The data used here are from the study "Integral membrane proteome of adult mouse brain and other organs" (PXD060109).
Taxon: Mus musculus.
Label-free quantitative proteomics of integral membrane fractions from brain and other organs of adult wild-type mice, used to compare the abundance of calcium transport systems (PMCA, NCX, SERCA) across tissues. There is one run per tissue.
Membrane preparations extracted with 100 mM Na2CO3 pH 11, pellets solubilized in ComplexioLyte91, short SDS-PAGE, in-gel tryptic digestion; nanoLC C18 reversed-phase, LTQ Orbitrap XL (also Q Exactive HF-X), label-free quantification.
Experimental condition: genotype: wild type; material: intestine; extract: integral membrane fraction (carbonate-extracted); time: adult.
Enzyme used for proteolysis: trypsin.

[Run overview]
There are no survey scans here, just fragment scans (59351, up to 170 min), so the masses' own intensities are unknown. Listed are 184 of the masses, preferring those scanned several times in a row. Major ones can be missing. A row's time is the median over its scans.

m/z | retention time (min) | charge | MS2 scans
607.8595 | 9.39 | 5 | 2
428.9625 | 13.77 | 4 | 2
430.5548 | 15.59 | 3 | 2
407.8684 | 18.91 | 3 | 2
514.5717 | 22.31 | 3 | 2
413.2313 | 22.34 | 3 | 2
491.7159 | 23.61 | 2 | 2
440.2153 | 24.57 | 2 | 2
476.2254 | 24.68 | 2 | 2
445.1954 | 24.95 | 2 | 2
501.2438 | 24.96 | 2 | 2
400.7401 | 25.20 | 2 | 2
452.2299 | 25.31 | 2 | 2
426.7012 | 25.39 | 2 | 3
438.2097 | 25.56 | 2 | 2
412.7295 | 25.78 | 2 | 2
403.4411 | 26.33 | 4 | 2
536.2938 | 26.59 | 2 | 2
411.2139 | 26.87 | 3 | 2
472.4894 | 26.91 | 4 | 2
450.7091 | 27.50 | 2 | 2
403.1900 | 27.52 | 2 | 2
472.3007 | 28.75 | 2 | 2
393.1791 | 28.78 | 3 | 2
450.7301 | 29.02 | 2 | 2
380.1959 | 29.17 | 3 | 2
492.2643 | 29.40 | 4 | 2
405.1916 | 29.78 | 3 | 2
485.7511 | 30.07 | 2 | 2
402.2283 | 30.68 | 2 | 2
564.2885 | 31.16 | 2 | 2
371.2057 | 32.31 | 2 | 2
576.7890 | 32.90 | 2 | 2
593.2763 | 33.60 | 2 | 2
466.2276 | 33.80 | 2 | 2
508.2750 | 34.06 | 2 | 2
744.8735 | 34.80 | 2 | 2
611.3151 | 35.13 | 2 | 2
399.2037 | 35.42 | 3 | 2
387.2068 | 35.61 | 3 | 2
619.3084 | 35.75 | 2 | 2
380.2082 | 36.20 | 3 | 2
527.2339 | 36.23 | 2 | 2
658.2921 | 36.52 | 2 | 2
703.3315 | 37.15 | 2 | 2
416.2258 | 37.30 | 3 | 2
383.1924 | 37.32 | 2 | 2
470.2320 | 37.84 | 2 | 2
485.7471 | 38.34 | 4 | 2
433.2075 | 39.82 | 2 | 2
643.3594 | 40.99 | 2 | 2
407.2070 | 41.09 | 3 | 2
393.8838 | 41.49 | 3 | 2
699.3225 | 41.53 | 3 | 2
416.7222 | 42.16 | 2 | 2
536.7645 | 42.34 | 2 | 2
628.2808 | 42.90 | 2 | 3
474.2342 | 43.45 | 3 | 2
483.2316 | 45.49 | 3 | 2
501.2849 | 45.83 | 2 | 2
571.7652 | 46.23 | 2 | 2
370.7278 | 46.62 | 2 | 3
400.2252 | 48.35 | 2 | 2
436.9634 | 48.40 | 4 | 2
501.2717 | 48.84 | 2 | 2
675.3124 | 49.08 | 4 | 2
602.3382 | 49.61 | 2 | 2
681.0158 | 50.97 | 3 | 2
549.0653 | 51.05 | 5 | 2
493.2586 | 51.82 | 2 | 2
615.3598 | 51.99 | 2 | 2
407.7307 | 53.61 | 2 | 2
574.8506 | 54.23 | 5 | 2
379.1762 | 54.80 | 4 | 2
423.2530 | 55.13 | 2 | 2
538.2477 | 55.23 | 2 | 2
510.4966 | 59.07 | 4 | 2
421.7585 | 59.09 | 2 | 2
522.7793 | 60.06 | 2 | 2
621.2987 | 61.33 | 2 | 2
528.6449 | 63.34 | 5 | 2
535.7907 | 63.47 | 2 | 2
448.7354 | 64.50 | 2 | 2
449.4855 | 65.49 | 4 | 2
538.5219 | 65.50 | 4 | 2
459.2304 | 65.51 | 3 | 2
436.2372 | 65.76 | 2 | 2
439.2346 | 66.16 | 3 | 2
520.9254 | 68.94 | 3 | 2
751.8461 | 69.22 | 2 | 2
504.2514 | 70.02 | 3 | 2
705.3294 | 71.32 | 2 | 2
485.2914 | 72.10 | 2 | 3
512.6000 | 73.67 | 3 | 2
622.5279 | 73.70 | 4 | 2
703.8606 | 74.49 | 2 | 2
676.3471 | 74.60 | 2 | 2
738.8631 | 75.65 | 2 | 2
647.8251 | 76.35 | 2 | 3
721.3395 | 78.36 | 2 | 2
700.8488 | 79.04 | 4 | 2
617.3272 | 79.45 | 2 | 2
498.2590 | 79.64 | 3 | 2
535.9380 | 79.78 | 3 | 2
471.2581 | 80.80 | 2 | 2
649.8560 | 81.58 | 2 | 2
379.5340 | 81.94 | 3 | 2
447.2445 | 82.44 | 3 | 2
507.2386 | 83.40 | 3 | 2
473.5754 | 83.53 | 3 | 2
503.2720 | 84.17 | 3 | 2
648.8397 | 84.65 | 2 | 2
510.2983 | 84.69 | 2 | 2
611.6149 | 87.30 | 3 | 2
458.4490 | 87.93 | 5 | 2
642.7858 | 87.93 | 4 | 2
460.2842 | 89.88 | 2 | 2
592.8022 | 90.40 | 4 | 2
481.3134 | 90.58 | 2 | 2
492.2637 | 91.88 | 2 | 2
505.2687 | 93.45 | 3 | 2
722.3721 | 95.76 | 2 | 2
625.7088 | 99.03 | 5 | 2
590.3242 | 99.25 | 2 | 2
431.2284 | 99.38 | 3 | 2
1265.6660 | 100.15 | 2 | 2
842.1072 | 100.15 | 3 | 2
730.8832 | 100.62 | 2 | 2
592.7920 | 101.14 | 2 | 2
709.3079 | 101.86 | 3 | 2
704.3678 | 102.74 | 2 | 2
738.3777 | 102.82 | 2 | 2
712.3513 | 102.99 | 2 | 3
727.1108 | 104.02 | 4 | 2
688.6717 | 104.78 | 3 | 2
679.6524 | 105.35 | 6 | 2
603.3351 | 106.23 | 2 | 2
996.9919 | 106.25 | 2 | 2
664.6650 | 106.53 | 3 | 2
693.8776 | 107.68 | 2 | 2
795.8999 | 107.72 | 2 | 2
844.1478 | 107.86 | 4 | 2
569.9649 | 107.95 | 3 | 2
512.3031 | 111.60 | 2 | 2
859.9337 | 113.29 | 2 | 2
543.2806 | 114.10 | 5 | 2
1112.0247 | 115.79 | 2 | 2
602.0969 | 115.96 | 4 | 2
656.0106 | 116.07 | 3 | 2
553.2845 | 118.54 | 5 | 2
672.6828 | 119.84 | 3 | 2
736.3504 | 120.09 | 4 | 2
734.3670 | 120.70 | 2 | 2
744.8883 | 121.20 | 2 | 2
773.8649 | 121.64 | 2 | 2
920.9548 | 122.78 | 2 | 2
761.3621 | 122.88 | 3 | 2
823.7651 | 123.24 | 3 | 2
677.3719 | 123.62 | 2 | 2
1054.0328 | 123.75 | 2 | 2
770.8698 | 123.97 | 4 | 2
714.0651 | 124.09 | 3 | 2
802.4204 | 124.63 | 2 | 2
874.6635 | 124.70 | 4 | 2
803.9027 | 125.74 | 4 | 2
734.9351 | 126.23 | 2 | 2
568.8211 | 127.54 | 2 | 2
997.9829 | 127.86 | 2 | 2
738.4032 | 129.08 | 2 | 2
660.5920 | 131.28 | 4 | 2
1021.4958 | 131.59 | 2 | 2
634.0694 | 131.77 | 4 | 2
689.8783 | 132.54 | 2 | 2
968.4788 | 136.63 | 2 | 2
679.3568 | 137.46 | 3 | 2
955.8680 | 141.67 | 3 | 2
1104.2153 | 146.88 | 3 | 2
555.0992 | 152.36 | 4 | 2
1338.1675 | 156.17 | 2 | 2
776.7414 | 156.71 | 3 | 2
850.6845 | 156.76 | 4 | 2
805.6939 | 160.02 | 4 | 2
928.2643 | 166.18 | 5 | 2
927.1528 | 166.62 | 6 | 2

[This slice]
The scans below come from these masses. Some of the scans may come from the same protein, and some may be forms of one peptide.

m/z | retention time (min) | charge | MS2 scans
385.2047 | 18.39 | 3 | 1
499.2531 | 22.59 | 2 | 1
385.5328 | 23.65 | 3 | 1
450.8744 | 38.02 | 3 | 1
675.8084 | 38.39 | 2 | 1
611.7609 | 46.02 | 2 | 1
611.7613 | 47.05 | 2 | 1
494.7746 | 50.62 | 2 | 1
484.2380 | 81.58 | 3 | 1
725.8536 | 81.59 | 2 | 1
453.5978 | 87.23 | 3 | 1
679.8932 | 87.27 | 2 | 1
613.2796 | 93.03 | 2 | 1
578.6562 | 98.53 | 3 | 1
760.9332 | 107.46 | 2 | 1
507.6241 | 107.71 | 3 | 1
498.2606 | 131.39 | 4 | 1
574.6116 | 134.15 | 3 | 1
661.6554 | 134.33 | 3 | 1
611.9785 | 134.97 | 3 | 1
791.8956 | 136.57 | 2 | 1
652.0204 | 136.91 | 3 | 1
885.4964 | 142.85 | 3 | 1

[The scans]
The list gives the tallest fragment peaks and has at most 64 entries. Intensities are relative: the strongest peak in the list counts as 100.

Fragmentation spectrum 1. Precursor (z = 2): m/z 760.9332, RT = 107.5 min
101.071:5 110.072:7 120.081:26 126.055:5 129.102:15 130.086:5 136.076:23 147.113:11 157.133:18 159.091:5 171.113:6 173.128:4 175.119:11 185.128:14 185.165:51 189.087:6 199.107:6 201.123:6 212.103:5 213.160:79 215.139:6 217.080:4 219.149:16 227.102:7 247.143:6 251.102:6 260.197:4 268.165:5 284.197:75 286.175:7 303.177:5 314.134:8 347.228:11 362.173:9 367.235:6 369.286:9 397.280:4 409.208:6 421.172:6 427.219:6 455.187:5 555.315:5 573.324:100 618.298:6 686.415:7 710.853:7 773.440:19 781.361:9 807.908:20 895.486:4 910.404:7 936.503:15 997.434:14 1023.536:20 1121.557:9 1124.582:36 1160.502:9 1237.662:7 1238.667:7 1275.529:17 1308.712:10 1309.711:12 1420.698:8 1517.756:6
Plausible peptides:
1. VLAITSYSIPESIK (99%)
Interpreted peaks:
  129.102 y1-18
  130.086 y1-17
  136.076 imm(Y)
  147.113 y1
  157.133 LA-28 internal
  173.128 SI-28 internal
  185.128 LA internal
  185.165 a2
  189.087 TS internal
  199.107 PE-28 internal
  201.123 SI internal
  213.160 b2
  215.139 IT internal
  217.080 ES internal
  227.102 PE internal
  251.102 SY internal
  260.197 y2
  268.165 AIT-18 internal
  284.197 b3
  286.175 AIT internal
  314.134 PES internal
  347.228 y3
  369.286 a4
  397.280 b4
  427.219 SIPE internal
  555.315 y5-18
  573.324 y5
  773.440 y7
  936.503 y8
  1023.536 y9
  1124.582 y10
  1237.662 y11
  1238.667 y11 isotope
  1308.712 y12
  1309.711 y12 isotope
Probably mixed in: DGPNALTPPPTTPEWVKFC[Carbamidomethyl]R (3+), giving y1 175.119, b5 455.187, y8 1121.557, y11 1420.698, y12 1517.756

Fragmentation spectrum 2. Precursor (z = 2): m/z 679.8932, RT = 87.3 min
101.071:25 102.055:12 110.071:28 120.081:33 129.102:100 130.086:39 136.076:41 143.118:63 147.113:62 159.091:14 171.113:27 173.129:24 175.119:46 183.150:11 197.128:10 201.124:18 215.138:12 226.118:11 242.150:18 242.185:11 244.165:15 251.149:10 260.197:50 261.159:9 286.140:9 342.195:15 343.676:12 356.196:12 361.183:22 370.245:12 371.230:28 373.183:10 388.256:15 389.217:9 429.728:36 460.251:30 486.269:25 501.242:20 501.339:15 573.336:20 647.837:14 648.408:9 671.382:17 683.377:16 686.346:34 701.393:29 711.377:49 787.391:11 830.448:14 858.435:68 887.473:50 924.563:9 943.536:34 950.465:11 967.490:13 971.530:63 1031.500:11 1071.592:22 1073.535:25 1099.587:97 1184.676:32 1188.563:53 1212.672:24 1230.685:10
Plausible peptides:
1. SREQPIFLQLK (98%)
Interpreted peaks:
  101.071 imm(Q)
  102.055 imm(E)
  120.081 imm(F)
  129.102 y1-18
  130.086 y1-17
  147.113 y1
  242.185 y2-18
  260.197 y2
  356.196 b6^2+
  370.245 y3-18
  371.230 y3-17
  373.183 b3
  388.256 y3
  389.217 FLQ internal
  429.728 b7^2+
  486.269 b8^2+
  501.242 b4
  501.339 y4
  648.408 y5
  671.382 prec-17^2+
  711.377 b6
  943.536 a8
  971.530 b8
  1071.592 a9
  1099.587 b9
  1184.676 a10
  1212.672 b10

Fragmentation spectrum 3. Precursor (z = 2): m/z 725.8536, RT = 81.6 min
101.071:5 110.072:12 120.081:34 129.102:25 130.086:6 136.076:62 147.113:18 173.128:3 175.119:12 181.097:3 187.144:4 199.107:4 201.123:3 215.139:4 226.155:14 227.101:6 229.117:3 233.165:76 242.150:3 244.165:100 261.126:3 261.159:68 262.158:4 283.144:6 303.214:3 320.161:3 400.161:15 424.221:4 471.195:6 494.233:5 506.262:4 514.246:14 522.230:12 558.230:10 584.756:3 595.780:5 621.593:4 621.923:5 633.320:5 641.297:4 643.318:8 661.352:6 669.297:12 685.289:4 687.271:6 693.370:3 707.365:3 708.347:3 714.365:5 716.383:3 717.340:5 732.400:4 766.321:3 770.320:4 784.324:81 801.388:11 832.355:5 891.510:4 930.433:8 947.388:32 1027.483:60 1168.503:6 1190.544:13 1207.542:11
Plausible peptides:
1. LFYPESAHFDPK (99%)
Interpreted peaks:
  110.072 imm(H)
  120.081 imm(F)
  129.102 y1-18
  130.086 y1-17
  136.076 imm(Y)
  147.113 y1
  199.107 PE-28 internal
  226.155 y2-18
  227.101 PE internal
  233.165 a2
  244.165 y2
  261.126 YP internal
  261.159 b2
  400.161 HFD internal
  424.221 b3
  471.195 AHFD internal
  506.262 y4
  514.246 y9^2+
  522.230 PESAH internal
  595.780 y10^2+
  643.318 y5
  669.297 PESAHF internal
  717.340 prec-17^2+
  801.388 y7
  930.433 y8
  1027.483 y9
  1190.544 y10
  1207.542 b10

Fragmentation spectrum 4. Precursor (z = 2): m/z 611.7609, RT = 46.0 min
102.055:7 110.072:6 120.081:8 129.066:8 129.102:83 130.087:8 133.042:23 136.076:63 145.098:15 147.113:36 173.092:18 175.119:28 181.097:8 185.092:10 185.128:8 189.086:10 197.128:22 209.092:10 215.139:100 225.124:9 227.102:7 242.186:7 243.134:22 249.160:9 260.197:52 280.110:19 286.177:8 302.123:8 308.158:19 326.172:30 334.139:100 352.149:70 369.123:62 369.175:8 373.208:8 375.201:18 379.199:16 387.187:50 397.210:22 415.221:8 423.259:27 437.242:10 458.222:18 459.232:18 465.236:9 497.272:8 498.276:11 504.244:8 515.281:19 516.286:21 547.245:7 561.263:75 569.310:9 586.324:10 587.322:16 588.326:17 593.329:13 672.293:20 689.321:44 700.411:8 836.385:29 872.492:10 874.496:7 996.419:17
Plausible peptides:
1. EPC[Carbamidomethyl]FQGEAER (99%)
Interpreted peaks:
  102.055 a1
  120.081 imm(F)
  133.042 imm(C(cam))
  175.119 y1
  209.092 b2-18
  227.102 b2
  369.123 b3-18
  375.201 y3
  504.244 y4
  547.245 y9^2+
  561.263 y5
  672.293 y6-17
  689.321 y6
  836.385 y7
  996.419 y8

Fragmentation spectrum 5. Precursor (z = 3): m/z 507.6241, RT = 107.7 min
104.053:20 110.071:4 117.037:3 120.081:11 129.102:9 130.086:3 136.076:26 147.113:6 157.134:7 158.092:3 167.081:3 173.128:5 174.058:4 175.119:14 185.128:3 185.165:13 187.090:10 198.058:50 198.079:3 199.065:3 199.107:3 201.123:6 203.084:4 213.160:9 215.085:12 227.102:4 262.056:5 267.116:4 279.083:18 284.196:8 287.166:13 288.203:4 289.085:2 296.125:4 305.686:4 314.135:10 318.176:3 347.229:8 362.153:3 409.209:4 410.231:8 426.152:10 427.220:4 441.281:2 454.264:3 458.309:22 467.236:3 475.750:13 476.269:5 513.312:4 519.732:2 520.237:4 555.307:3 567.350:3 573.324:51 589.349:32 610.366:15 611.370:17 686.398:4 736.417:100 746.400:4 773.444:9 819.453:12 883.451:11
The same neutral mass as scan 1, in a different charge state and at about the same time. The peaks in common include that scan's b2, b3, y1, y3, y5 and y7.
Plausible peptides:
1. VLAITSYSIPESIK (99%)
Interpreted peaks:
  129.102 y1-18
  130.086 y1-17
  136.076 imm(Y)
  147.113 y1
  185.165 a2
  213.160 b2
  284.196 b3
  287.166 y5^2+
  296.125 PES-18 internal
  314.135 PES internal
  347.229 y3
  427.220 SIPE internal
  476.269 y4
  555.307 y5-18
  567.350 b6-18
  573.324 y5
  686.398 y6
  773.444 y7
Probably mixed in: MM[Oxidation]FMGLIR (2+), giving y1 175.119, b2 279.083, y2 288.203, b3 426.152, y4 458.309, y5 589.349, y6 736.417, y7 883.451

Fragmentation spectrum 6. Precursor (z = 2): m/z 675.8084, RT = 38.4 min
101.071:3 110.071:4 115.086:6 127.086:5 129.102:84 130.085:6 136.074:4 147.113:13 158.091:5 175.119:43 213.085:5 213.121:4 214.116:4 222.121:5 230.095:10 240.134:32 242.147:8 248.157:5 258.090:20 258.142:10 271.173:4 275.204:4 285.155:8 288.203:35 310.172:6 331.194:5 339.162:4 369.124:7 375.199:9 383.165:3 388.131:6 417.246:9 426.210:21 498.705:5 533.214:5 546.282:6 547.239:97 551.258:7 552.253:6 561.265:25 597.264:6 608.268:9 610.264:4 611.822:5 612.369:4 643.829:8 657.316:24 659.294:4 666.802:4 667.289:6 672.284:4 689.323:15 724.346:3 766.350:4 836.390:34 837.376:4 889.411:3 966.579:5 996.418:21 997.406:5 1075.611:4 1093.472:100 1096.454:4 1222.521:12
Compared with scan 4, the neutral mass is about 128.10 Da heavier. Recurring here: scan 4's y1, y3, y5, y6, y7, y8 and y9^2+.
Plausible peptides:
1. KEPC[Carbamidomethyl]FQGEAER (99%)
Interpreted peaks:
  101.071 imm(Q)
  158.091 y1-17
  175.119 y1
  230.095 PC[Carbamidomethyl]-28 internal
  240.134 b2-18
  258.090 PC[Carbamidomethyl] internal
  258.142 b2
  375.199 y3
  533.214 PC[Carbamidomethyl]FQ internal
  547.239 y9^2+
  561.265 y5
  666.802 prec-18^2+
  667.289 prec-17^2+
  689.323 y6
  836.390 y7
  996.418 y8
  1093.472 y9
  1222.521 y10

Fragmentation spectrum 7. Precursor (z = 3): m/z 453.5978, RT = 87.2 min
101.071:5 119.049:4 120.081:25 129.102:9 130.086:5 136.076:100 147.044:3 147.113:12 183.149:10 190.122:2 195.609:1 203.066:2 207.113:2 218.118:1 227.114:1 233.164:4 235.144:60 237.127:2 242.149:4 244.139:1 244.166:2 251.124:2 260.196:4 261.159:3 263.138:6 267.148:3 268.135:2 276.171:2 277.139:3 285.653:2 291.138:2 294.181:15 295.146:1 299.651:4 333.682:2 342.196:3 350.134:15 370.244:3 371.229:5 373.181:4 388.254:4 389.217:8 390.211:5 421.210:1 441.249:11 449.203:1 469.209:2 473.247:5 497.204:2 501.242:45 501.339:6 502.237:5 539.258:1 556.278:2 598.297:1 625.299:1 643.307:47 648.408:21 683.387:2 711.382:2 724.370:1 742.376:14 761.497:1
Same neutral mass as scan 2, in a different charge state and at about the same time. Shared peaks include scan 2's b3, b4, b6, y1, y2, y3, y4 and y5.
Plausible peptides:
1. SREQPIFLQLK (99%)
Interpreted peaks:
  101.071 imm(Q)
  120.081 imm(F)
  129.102 y1-18
  130.086 y1-17
  147.113 y1
  227.114 b2-17
  244.139 b2
  251.124 b4^2+
  260.196 y2
  291.138 b5-17^2+
  299.651 b5^2+
  370.244 y3-18
  371.229 y3-17
  373.181 b3
  388.254 y3
  389.217 FLQ internal
  421.210 b7-17^2+
  473.247 a4
  501.242 b4
  501.339 y4
  598.297 b5
  648.408 y5
  683.387 a6
  711.382 b6
  761.497 y6
Probably mixed in: YVSDFFK (2+), giving b2 263.138, y2 294.181, y3 441.249, y4 556.278, y5 643.307, y6 742.376

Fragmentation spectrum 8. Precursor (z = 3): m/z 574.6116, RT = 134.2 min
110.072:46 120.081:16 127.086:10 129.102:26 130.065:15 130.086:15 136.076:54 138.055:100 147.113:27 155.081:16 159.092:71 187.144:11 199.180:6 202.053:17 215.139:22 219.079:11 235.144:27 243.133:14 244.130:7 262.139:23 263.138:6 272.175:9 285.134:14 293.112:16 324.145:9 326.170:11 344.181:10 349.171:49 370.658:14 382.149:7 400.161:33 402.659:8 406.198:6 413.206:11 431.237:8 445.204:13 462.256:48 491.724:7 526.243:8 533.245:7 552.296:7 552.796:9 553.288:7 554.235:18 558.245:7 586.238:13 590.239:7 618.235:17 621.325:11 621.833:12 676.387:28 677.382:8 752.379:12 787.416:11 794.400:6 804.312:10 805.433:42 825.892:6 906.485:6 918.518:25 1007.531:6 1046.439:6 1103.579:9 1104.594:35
Plausible peptides:
1. AM[Oxidation]DFHWIETILSDK (99%)
Interpreted peaks:
  110.072 imm(H)
  120.081 imm(F)
  129.102 y1-18
  130.086 y1-17
  147.113 y1
  155.081 b2-64
  159.092 imm(W)
  187.144 TI-28 internal
  215.139 TI internal
  219.079 b2
  243.133 IE internal
  244.130 y2-18
  262.139 y2
  285.134 FH internal
  324.145 HW internal
  326.170 IET-18 internal
  344.181 IET internal
  349.171 y3
  400.161 DFH internal
  402.659 b6^2+
  462.256 y4
  552.796 y9^2+
  554.235 b5-64
  586.238 DFHW internal
  590.239 a5
  618.235 b5
  621.325 y10^2+
  621.833 y10^2+ isotope
  676.387 y6
  752.379 y12^2+
  787.416 y7-18
  804.312 b6
  805.433 y7
  825.892 y13^2+
  918.518 y8
  1046.439 b8
  1104.594 y9

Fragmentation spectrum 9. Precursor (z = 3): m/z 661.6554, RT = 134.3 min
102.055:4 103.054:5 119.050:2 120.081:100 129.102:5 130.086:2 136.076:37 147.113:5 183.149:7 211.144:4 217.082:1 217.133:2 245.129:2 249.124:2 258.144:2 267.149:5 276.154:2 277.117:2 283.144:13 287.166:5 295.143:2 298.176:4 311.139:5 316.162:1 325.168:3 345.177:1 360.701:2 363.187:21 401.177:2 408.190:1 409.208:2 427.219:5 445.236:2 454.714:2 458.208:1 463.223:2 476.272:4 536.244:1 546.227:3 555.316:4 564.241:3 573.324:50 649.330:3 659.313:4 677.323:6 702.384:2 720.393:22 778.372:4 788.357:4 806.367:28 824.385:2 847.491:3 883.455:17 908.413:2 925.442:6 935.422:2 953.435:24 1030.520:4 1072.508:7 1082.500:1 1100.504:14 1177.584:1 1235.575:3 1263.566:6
Plausible peptides:
1. EDRYIEFFYFPISEK (99%)
Interpreted peaks:
  102.055 a1
  120.081 imm(F)
  129.102 y1-18
  130.086 y1-17
  136.076 imm(Y)
  147.113 y1
  183.149 PI-28 internal
  211.144 PI internal
  217.082 a2
  217.133 FP-28 internal
  245.129 FP internal
  249.124 EF-28 internal
  258.144 y2-18
  267.149 FF-28 internal
  276.154 y2
  277.117 EF internal
  283.144 FY-28 internal
  287.166 y5^2+
  295.143 FF internal
  298.176 PIS internal
  311.139 FY internal
  345.177 y3-18
  360.701 y6^2+
  363.187 y3
  401.177 b3
  408.190 YFP internal
  427.219 PISE internal
  458.208 FFY internal
  476.272 y4
  536.244 a4
  546.227 b4-18
  555.316 y5-18
  564.241 b4
  573.324 y5
  649.330 a5
  659.313 b5-18
  677.323 b5
  702.384 y6-18
  720.393 y6
  778.372 a6
  788.357 b6-18
  806.367 b6
  883.455 y7
  925.442 a7
  935.422 b7-18
  953.435 b7
  1030.520 y8
  1072.508 a8
  1082.500 b8-18
  1100.504 b8
  1177.584 y9
  1235.575 a9
  1263.566 b9

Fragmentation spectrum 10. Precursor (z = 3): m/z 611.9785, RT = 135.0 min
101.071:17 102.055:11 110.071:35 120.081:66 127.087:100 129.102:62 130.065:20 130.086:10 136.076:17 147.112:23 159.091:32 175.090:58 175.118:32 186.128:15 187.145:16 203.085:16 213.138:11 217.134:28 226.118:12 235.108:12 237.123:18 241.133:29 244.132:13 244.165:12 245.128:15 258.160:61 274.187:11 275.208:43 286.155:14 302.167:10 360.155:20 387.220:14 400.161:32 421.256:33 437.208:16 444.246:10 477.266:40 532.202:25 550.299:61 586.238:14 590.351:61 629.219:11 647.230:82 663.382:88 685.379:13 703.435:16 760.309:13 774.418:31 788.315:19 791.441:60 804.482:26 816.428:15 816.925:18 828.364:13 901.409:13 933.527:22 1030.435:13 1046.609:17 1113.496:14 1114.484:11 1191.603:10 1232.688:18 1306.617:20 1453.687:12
Plausible peptides:
1. AMDFHWIETILSDKK (99%)
Interpreted peaks:
  102.055 imm(E)
  110.071 imm(H)
  120.081 imm(F)
  129.102 y1-18
  130.086 y1-17
  147.112 y1
  159.091 imm(W)
  175.090 a2
  203.085 b2
  275.208 y2
  400.161 DFH internal
  444.246 LSDK internal
  477.266 y4
  586.238 DFHW internal
  590.351 y5
  685.379 y11^2+
  703.435 y6
  788.315 b6
  804.482 y7
  816.428 y13^2+
  816.925 y13^2+ isotope
  901.409 b7
  933.527 y8
  1046.609 y9
  1232.688 y10
Probably mixed in: WVPFDGDDIQLEFVR (3+), giving y1 175.118, y2 274.187, b2 286.155, y3 421.256, y4 550.299, y5 663.382, y6 791.441, y10 1191.603, y12 1453.687

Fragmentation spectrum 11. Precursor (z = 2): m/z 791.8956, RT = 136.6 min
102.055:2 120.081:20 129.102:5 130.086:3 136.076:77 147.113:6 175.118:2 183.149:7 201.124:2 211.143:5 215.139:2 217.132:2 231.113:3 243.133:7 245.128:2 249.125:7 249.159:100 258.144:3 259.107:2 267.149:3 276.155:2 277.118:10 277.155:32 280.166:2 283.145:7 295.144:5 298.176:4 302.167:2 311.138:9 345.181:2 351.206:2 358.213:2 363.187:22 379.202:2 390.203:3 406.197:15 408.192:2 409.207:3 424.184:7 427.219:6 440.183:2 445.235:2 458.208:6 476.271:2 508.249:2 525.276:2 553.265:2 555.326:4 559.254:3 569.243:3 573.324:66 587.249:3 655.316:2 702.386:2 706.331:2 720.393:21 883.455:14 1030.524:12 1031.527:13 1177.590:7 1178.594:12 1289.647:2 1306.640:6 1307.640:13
Against scan 9, this peptide measures about 400.17 Da lighter. The peaks in common include scan 9's y2, y3, y4, y5, y6, y7, y8 and y9. Moved by the same mass: that scan's b5 to 277.155 (b2 here), b6 to 406.197 (b3 here), b7 to 553.265 (b4 here).
Plausible peptides:
1. YIEFFYFPISEK (99%)
Interpreted peaks:
  102.055 imm(E)
  120.081 imm(F)
  129.102 y1-18
  130.086 y1-17
  136.076 imm(Y)
  147.113 y1
  183.149 PI-28 internal
  201.124 IS internal
  211.143 PI internal
  215.139 IE-28 internal
  217.132 FP-28 internal
  243.133 IE internal
  245.128 FP internal
  249.125 EF-28 internal
  249.159 a2
  258.144 y2-18
  259.107 EF-18 internal
  267.149 FF-28 internal
  276.155 y2
  277.118 EF internal
  277.155 b2
  280.166 PIS-18 internal
  283.145 FY-28 internal
  295.144 FF internal
  298.176 PIS internal
  311.138 FY internal
  345.181 y3-18
  358.213 FPI internal
  363.187 y3
  390.203 IEF internal
  406.197 b3
  408.192 YFP internal
  424.184 EFF internal
  427.219 PISE internal
  458.208 FFY internal
  476.271 y4
  553.265 b4
  573.324 y5
  587.249 EFFY internal
  702.386 y6-18
  720.393 y6
  883.455 y7
  1030.524 y8
  1031.527 y8 isotope
  1177.590 y9
  1306.640 y10
  1307.640 b10

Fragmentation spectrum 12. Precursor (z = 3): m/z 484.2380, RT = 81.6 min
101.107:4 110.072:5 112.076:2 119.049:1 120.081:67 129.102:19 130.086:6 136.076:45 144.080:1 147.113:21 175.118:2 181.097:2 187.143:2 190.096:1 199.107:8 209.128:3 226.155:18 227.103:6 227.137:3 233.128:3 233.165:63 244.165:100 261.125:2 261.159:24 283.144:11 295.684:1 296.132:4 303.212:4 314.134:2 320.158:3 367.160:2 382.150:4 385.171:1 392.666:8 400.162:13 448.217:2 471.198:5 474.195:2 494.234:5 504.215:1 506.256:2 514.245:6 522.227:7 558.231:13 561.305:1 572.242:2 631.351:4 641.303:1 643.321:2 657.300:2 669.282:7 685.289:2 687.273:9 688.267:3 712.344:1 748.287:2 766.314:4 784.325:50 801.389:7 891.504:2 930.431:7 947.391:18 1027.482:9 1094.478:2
Same neutral mass as scan 3, in a different charge state and at about the same time. Recurring here: that scan's y1, y2, y4, y5, y7, y8, y9 and y9^2+.
Plausible peptides:
1. LFYPESAHFDPK (99%)
Interpreted peaks:
  101.107 imm(K)
  110.072 imm(H)
  120.081 imm(F)
  129.102 y1-18
  130.086 y1-17
  136.076 imm(Y)
  147.113 y1
  199.107 PE-28 internal
  226.155 y2-18
  227.103 PE internal
  227.137 y2-17
  233.128 YP-28 internal
  233.165 a2
  244.165 y2
  261.125 YP internal
  261.159 b2
  296.132 SAH internal
  314.134 PES internal
  385.171 PESA internal
  400.162 HFD internal
  471.198 AHFD internal
  506.256 y4
  514.245 y9^2+
  522.227 PESAH internal
  643.321 y5
  801.389 y7
  930.431 y8
  1027.482 y9

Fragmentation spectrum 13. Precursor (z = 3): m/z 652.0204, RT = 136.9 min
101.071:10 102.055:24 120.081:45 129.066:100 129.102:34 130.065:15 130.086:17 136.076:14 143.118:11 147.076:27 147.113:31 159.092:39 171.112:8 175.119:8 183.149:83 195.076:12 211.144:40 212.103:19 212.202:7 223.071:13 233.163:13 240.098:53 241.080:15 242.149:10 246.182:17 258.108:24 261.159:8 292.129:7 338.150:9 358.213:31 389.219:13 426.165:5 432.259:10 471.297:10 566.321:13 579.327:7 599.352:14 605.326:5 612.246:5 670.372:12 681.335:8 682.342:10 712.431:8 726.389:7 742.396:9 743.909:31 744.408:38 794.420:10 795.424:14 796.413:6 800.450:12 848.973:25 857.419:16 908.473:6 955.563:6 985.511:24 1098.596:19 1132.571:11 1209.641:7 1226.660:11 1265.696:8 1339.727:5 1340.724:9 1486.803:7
Plausible peptides:
1. EQPIFLQLKDYFWVK (99%)
Interpreted peaks:
  101.071 imm(Q)
  102.055 a1
  120.081 imm(F)
  129.102 y1-18
  130.086 y1-17
  136.076 imm(Y)
  147.113 y1
  159.092 imm(W)
  183.149 PI-28 internal
  211.144 PI internal
  233.163 IF-28 internal
  240.098 b2-18
  241.080 b2-17
  242.149 LQ internal
  246.182 y2
  258.108 b2
  261.159 IF internal
  358.213 PIF internal
  389.219 FLQ internal
  426.165 DYF internal
  432.259 y3
  471.297 PIFL internal
  566.321 y13^3+
  579.327 y4
  599.352 PIFLQ internal
  612.246 DYFW internal
  670.372 y10^2+
  742.396 y5
  743.909 y11^2+
  744.408 y11^2+ isotope
  800.450 y12^2+
  848.973 y13^2+
  857.419 y6
  985.511 y7
  1098.596 y8
  1226.660 y9
  1339.727 y10
  1486.803 y11

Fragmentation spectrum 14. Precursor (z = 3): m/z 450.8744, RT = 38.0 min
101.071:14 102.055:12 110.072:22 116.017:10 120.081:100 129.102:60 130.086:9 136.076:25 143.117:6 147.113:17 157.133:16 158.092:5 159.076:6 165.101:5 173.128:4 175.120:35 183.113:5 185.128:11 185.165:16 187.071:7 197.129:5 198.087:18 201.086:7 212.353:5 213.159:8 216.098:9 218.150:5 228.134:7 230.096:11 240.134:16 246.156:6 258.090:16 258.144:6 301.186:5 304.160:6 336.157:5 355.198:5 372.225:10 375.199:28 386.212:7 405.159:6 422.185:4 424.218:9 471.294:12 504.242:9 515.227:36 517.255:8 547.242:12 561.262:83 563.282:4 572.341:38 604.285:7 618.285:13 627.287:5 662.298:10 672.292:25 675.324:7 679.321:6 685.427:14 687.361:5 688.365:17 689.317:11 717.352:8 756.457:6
The same neutral mass as scan 6, in a different charge state and at about the same time. The peaks in common include scan 6's b2, y1, y3, y5, y6 and y9^2+.
Plausible peptides:
1. KEPC[Carbamidomethyl]FQGEAER (99%)
Interpreted peaks:
  101.071 imm(Q)
  102.055 imm(E)
  120.081 imm(F)
  158.092 y1-17
  159.076 GE-28 internal
  175.120 y1
  187.071 GE internal
  201.086 EA internal
  230.096 PC[Carbamidomethyl]-28 internal
  240.134 b2-18
  258.090 PC[Carbamidomethyl] internal
  258.144 b2
  304.160 y2
  336.157 y6-18^2+
  355.198 b3
  375.199 y3
  405.159 PC[Carbamidomethyl]F internal
  504.242 y4
  515.227 b4
  547.242 y9^2+
  561.262 y5
  662.298 b5
  672.292 y6-17
  689.317 y6
Probably mixed in: GSAITGPVAK (2+), giving y1 147.113, b3 216.098, y2 218.150, y5 471.294, y6 572.341, y7 685.427, y8 756.457

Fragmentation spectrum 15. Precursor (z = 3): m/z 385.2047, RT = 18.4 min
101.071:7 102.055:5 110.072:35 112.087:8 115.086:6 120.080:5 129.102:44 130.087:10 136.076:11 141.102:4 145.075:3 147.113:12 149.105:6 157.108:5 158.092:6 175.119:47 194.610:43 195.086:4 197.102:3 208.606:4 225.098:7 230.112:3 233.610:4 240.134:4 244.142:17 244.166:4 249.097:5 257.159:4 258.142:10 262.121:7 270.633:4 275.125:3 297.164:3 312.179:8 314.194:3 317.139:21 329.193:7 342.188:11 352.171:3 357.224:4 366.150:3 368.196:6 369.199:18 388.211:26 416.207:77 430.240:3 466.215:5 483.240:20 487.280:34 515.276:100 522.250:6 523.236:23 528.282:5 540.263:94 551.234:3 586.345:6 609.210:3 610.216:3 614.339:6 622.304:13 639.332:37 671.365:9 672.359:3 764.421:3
Plausible peptides:
1. RC[Carbamidomethyl]VVVGNGHR (99%)
Interpreted peaks:
  110.072 imm(H)
  112.087 imm(R-17)
  157.108 y1-18
  158.092 y1-17
  175.119 y1
  195.086 GH internal
  208.606 b3^2+
  233.610 y4-17^2+
  258.142 b4^2+
  262.121 y5-17^2+
  270.633 y5^2+
  312.179 y2
  317.139 b2
  352.171 y3-17
  366.150 GNGH internal
  369.199 y3
  388.211 a3
  416.207 b3
  466.215 y4-17
  483.240 y4
  487.280 a4
  515.276 b4
  523.236 y5-17
  540.263 y5
  586.345 a5
  614.339 b5
  622.304 y6-17
  639.332 y6
  671.365 b6

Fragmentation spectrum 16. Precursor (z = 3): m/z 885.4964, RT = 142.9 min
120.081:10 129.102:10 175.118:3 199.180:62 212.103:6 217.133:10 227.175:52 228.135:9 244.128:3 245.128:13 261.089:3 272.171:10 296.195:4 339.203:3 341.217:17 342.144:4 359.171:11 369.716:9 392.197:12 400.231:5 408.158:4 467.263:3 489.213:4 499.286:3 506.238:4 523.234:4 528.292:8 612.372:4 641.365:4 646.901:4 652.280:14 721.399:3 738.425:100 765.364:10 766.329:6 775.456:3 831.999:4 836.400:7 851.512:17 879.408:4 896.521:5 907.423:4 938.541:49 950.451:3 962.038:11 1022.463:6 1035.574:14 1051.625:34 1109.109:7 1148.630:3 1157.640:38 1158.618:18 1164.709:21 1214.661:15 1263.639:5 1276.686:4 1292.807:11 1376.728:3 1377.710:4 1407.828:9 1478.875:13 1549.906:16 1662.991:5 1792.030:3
Plausible peptides:
1. ILNPFFMEIAADKLLSLPIQQPR (99%)
Interpreted peaks:
  120.081 imm(F)
  175.118 y1
  199.180 a2
  212.103 NP internal
  217.133 PF-28 internal
  227.175 b2
  228.135 LN internal
  244.128 DK internal
  245.128 PF internal
  261.089 ME internal
  272.171 y2
  339.203 PIQ internal
  341.217 b3
  359.171 NPF internal
  369.716 y6^2+
  392.197 PFF internal
  400.231 y3
  408.158 FME internal
  467.263 PIQQ internal
  506.238 NPFF internal
  523.234 PFFM internal
  528.292 y4
  641.365 y5
  646.901 y11^2+
  652.280 PFFME internal
  721.399 y6-17
  738.425 y6
  765.364 PFFMEI internal
  775.456 y14^2+
  831.999 y15^2+
  851.512 y7
  896.521 y16^2+
  938.541 y8
  962.038 y17^2+
  1035.574 y18^2+
  1051.625 y9
  1109.109 y19^2+
  1148.630 y20-18^2+
  1157.640 y20^2+
  1164.709 y10
  1214.661 y21^2+
  1292.807 y11
  1407.828 y12
  1478.875 y13
  1549.906 y14
  1662.991 y15
  1792.030 y16

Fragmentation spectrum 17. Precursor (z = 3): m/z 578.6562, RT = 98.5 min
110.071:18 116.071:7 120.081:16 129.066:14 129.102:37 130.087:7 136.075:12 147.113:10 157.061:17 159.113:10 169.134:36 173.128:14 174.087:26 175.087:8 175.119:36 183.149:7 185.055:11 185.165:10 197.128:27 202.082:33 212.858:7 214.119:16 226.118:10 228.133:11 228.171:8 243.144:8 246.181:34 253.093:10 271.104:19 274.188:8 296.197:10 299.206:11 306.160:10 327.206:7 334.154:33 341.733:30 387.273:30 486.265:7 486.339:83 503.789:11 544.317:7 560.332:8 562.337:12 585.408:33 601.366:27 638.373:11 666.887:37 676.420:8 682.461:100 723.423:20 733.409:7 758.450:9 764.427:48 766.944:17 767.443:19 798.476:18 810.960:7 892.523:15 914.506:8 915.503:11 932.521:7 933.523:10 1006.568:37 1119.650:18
Plausible peptides:
1. NSSLGGVINKYDVVIR (99%)
Interpreted peaks:
  136.075 imm(Y)
  174.087 a2
  175.119 y1
  185.055 b2-17
  202.082 b2
  214.119 GGV internal
  228.133 IN internal
  243.144 NK internal
  271.104 b3-18
  327.206 VIN internal
  387.273 y3
  486.339 y4
  503.789 y8^2+
  560.332 y9^2+
  601.366 y5
  638.373 y11^2+
  666.887 y12^2+
  723.423 y13^2+
  764.427 y6
  766.944 y14^2+
  767.443 y14^2+ isotope
  892.523 y7
  1006.568 y8
  1119.650 y9

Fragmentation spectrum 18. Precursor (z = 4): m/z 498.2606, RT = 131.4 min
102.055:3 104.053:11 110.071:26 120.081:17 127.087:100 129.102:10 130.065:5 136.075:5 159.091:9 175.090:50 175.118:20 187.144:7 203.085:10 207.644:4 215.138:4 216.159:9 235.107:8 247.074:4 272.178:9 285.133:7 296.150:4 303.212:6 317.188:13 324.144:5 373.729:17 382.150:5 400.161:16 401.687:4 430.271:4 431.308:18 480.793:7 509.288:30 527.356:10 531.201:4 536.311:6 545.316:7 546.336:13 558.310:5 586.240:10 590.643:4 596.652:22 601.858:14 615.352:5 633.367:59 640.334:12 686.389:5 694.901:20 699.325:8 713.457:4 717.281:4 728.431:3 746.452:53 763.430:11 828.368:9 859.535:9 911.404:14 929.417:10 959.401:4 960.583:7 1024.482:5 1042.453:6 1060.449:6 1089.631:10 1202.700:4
Against scan 10, this peptide measures about 156.10 Da heavier. The peaks in common include that scan's b2. Moved by the same mass: scan 10's y1 to 303.212 (y2 here), y2 to 431.308 (y3 here), y4 to 633.367 (y5 here), y5 to 746.452 (y6 here), y6 to 859.535 (y7 here).
Plausible peptides:
1. AMDFHWIETILSDKKR (99%)
Interpreted peaks:
  102.055 imm(E)
  104.053 imm(M)
  110.071 imm(H)
  120.081 imm(F)
  159.091 imm(W)
  175.090 a2
  175.118 y1
  187.144 TI-28 internal
  203.085 b2
  207.644 y3-17^2+
  215.138 TI internal
  216.159 y3^2+
  247.074 MD internal
  285.133 FH internal
  296.150 HW-28 internal
  303.212 y2
  317.188 y5^2+
  324.144 HW internal
  373.729 y6^2+
  400.161 DFH internal
  430.271 y7^2+
  431.308 y3
  480.793 y8^2+
  509.288 y12^3+
  531.201 MDFH internal
  536.311 y9-18^2+
  545.316 y9^2+
  546.336 y4
  558.310 y13^3+
  586.240 DFHW internal
  596.652 y14^3+
  601.858 y10^2+
  615.352 y5-18
  633.367 y5
  640.334 y15^3+
  686.389 y11-17^2+
  694.901 y11^2+
  746.452 y6
  763.430 y12^2+
  859.535 y7
  960.583 y8
  1089.631 y9
  1202.700 y10

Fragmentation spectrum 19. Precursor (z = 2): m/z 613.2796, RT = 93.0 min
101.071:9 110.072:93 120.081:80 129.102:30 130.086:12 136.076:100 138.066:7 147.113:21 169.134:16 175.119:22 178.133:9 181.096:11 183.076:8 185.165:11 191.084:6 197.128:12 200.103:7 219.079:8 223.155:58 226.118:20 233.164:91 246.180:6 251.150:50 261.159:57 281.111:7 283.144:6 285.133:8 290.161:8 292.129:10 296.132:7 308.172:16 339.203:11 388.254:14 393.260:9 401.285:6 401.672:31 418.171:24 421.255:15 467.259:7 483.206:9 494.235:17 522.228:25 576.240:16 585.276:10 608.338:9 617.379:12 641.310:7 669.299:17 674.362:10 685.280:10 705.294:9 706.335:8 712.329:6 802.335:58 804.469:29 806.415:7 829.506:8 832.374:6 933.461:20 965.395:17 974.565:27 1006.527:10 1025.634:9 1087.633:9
Relative to scan 12, this peptide measures about 225.15 Da lighter. Shared peaks include scan 12's b2. Moved by the same mass, divided by the ion's charge: scan 12's y4 to 281.111 (y2 here), y5 to 418.171 (y3 here), y7 to 576.240 (y5 here), y9 to 802.335 (y7 here), y9^2+ to 401.672 (y7^2+ here).
Plausible peptides:
1. LFYPESAHFD (99%)
Interpreted peaks:
  110.072 imm(H)
  120.081 imm(F)
  136.076 imm(Y)
  233.164 a2
  261.159 b2
  281.111 y2
  285.133 HF internal
  296.132 SAH internal
  401.672 y7^2+
  418.171 y3
  483.206 y8^2+
  522.228 PESAH internal
  576.240 y5
  669.299 PESAHF internal
  802.335 y7
  965.395 y8

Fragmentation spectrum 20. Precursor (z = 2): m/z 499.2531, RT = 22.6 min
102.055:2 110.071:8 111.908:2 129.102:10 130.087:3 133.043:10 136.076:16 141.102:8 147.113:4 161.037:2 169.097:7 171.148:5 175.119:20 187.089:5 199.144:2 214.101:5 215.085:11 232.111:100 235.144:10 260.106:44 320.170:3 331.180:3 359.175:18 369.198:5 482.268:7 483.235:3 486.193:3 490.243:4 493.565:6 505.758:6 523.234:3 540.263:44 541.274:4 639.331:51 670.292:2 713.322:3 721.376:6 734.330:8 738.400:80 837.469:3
Compared with scan 15, this peptide measures about 156.10 Da lighter. Shared peaks include scan 15's y1, y3, y5 and y6. Moved by the same mass: that scan's b3 to 260.106 (b2 here), b4 to 359.175 (b3 here).
Plausible peptides:
1. C[Carbamidomethyl]VVVGNGHR (99%)
Interpreted peaks:
  110.071 imm(H)
  133.043 a1
  171.148 VV-28 internal
  175.119 y1
  199.144 VV internal
  232.111 a2
  260.106 b2
  320.170 y6^2+
  331.180 a3
  359.175 b3
  369.198 y3
  490.243 prec-18^2+
  523.234 y5-17
  540.263 y5
  639.331 y6
  721.376 y7-17
  738.400 y7
  837.469 y8

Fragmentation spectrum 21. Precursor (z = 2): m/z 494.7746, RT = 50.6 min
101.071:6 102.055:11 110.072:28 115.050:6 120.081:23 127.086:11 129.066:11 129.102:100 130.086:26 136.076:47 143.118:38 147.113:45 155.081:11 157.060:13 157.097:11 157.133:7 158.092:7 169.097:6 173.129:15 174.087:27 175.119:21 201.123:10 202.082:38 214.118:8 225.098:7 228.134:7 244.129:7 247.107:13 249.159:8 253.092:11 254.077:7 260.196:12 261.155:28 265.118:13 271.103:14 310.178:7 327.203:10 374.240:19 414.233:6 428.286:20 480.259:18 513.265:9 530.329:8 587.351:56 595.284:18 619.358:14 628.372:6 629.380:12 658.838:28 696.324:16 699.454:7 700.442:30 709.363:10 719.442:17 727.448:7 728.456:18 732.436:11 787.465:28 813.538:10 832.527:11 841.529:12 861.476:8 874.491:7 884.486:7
Compared with scan 17, this peptide measures about 745.41 Da lighter. The peaks in common include that scan's b2. Shifted by that mass: scan 17's y7 to 147.113 (y1 here), y8 to 261.155 (y2 here), y9 to 374.240 (y3 here).
Plausible peptides:
1. NSSLGGVINK (99%)
Interpreted peaks:
  129.102 y1-18
  130.086 y1-17
  147.113 y1
  174.087 a2
  202.082 b2
  214.118 GGV internal
  228.134 LGG internal
  244.129 y2-17
  261.155 y2
  271.103 b3-18
  327.203 VIN internal
  374.240 y3
  530.329 y5
  587.351 y6
  787.465 y8
  874.491 y9

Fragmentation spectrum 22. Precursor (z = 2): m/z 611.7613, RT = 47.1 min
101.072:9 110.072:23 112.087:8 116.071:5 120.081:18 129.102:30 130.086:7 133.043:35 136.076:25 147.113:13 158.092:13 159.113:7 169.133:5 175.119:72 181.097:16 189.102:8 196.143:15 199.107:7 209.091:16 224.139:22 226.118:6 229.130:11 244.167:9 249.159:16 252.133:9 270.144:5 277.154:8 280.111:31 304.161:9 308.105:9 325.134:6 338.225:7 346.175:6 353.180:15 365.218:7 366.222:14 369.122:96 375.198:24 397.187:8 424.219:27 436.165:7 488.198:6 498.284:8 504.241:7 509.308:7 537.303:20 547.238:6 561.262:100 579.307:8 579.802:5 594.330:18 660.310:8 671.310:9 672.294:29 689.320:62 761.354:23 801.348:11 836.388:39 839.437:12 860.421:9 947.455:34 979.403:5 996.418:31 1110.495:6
The same precursor as scan 4. The peaks in common include scan 4's y1, y3, y4, y5, y6, y7, y8 and y9^2+.
Plausible peptides:
1. EPC[Carbamidomethyl]FQGEAER (99%)
Interpreted peaks:
  101.072 imm(Q)
  112.087 imm(R-17)
  120.081 imm(F)
  133.043 imm(C(cam))
  158.092 y1-17
  175.119 y1
  199.107 a2
  209.091 b2-18
  280.111 C[Carbamidomethyl]F-28 internal
  304.161 y2
  308.105 C[Carbamidomethyl]F internal
  369.122 b3-18
  375.198 y3
  436.165 C[Carbamidomethyl]FQ internal
  504.241 y4
  547.238 y9^2+
  561.262 y5
  671.310 y6-18
  672.294 y6-17
  689.320 y6
  836.388 y7
  996.418 y8

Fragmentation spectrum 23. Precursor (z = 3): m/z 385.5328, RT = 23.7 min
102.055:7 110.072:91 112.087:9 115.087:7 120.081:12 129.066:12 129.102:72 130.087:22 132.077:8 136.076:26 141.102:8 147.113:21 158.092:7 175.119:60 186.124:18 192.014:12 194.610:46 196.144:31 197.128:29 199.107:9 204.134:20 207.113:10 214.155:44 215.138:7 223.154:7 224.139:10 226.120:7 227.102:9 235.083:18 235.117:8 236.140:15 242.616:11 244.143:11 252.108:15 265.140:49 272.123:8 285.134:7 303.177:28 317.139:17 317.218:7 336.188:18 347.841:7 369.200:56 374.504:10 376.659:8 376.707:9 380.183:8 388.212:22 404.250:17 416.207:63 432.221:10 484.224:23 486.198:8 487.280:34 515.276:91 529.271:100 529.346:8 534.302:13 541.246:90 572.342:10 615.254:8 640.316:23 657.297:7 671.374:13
Against scan 15, the neutral mass is about 0.98 Da heavier. The peaks in common include scan 15's b2, b3, b4, b6, y1 and y3. Shifted by that mass: scan 15's y4 to 484.224, y5 to 541.246, y6 to 640.316.
Plausible peptides:
1. RC[Carbamidomethyl]VVVGN[Deamidated]GHR (99%)
Interpreted peaks:
  110.072 imm(H)
  112.087 imm(R-17)
  158.092 y1-17
  175.119 y1
  242.616 y4^2+
  272.123 VGN[Deamidated] internal
  317.139 b2
  336.188 b6^2+
  369.200 y3
  388.212 a3
  416.207 b3
  484.224 y4
  487.280 a4
  515.276 b4
  541.246 y5
  640.316 y6
  671.374 b6

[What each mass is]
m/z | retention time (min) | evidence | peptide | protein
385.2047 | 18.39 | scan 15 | RC[Carbamidomethyl]VVVGNGHR | St3gal4
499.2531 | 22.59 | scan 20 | C[Carbamidomethyl]VVVGNGHR | St3gal4
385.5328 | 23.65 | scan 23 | RC[Carbamidomethyl]VVVGN[Deamidated]GHR | St3gal4
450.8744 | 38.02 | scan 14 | KEPC[Carbamidomethyl]FQGEAER | St3gal4
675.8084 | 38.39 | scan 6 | KEPC[Carbamidomethyl]FQGEAER | St3gal4
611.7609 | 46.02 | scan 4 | EPC[Carbamidomethyl]FQGEAER | St3gal4
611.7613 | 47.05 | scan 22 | EPC[Carbamidomethyl]FQGEAER | St3gal4
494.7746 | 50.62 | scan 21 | NSSLGGVINK | St3gal4
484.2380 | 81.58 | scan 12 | LFYPESAHFDPK | St3gal4
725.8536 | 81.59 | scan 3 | LFYPESAHFDPK | St3gal4
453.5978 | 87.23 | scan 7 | SREQPIFLQLK | St3gal4
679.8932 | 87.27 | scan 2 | SREQPIFLQLK | St3gal4
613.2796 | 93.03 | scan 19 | LFYPESAHFD | St3gal4
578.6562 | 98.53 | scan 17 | NSSLGGVINKYDVVIR | St3gal4
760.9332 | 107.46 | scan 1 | VLAITSYSIPESIK | St3gal4
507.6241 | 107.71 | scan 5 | VLAITSYSIPESIK | St3gal4
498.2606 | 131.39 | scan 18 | AMDFHWIETILSDKKR | St3gal4
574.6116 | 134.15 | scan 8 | AM[Oxidation]DFHWIETILSDK | St3gal4
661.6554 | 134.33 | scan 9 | EDRYIEFFYFPISEK | St3gal4
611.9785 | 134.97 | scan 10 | AMDFHWIETILSDKK | St3gal4
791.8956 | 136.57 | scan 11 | YIEFFYFPISEK | St3gal4
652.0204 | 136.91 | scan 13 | EQPIFLQLKDYFWVK | St3gal4
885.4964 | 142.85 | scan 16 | ILNPFFMEIAADKLLSLPIQQPR | St3gal4

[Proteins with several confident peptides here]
- Scans 1, 2, 3, 4, 5, 6, 7, 8, 9, 10, 11, 12, 13, 14, 15, 16, 17, 18, 19, 20, 21, 22 and 23: 17 peptides of CMP-N-acetylneuraminate-beta-galactosamide-alpha-2,3-sialyltransferase 4 (St3gal4, Q91Y74). These scans cover residues 28-53, 63-79, 100-113, 119-128, 131-146, 167-178, 194-209 and 231-253 of its 333 residues.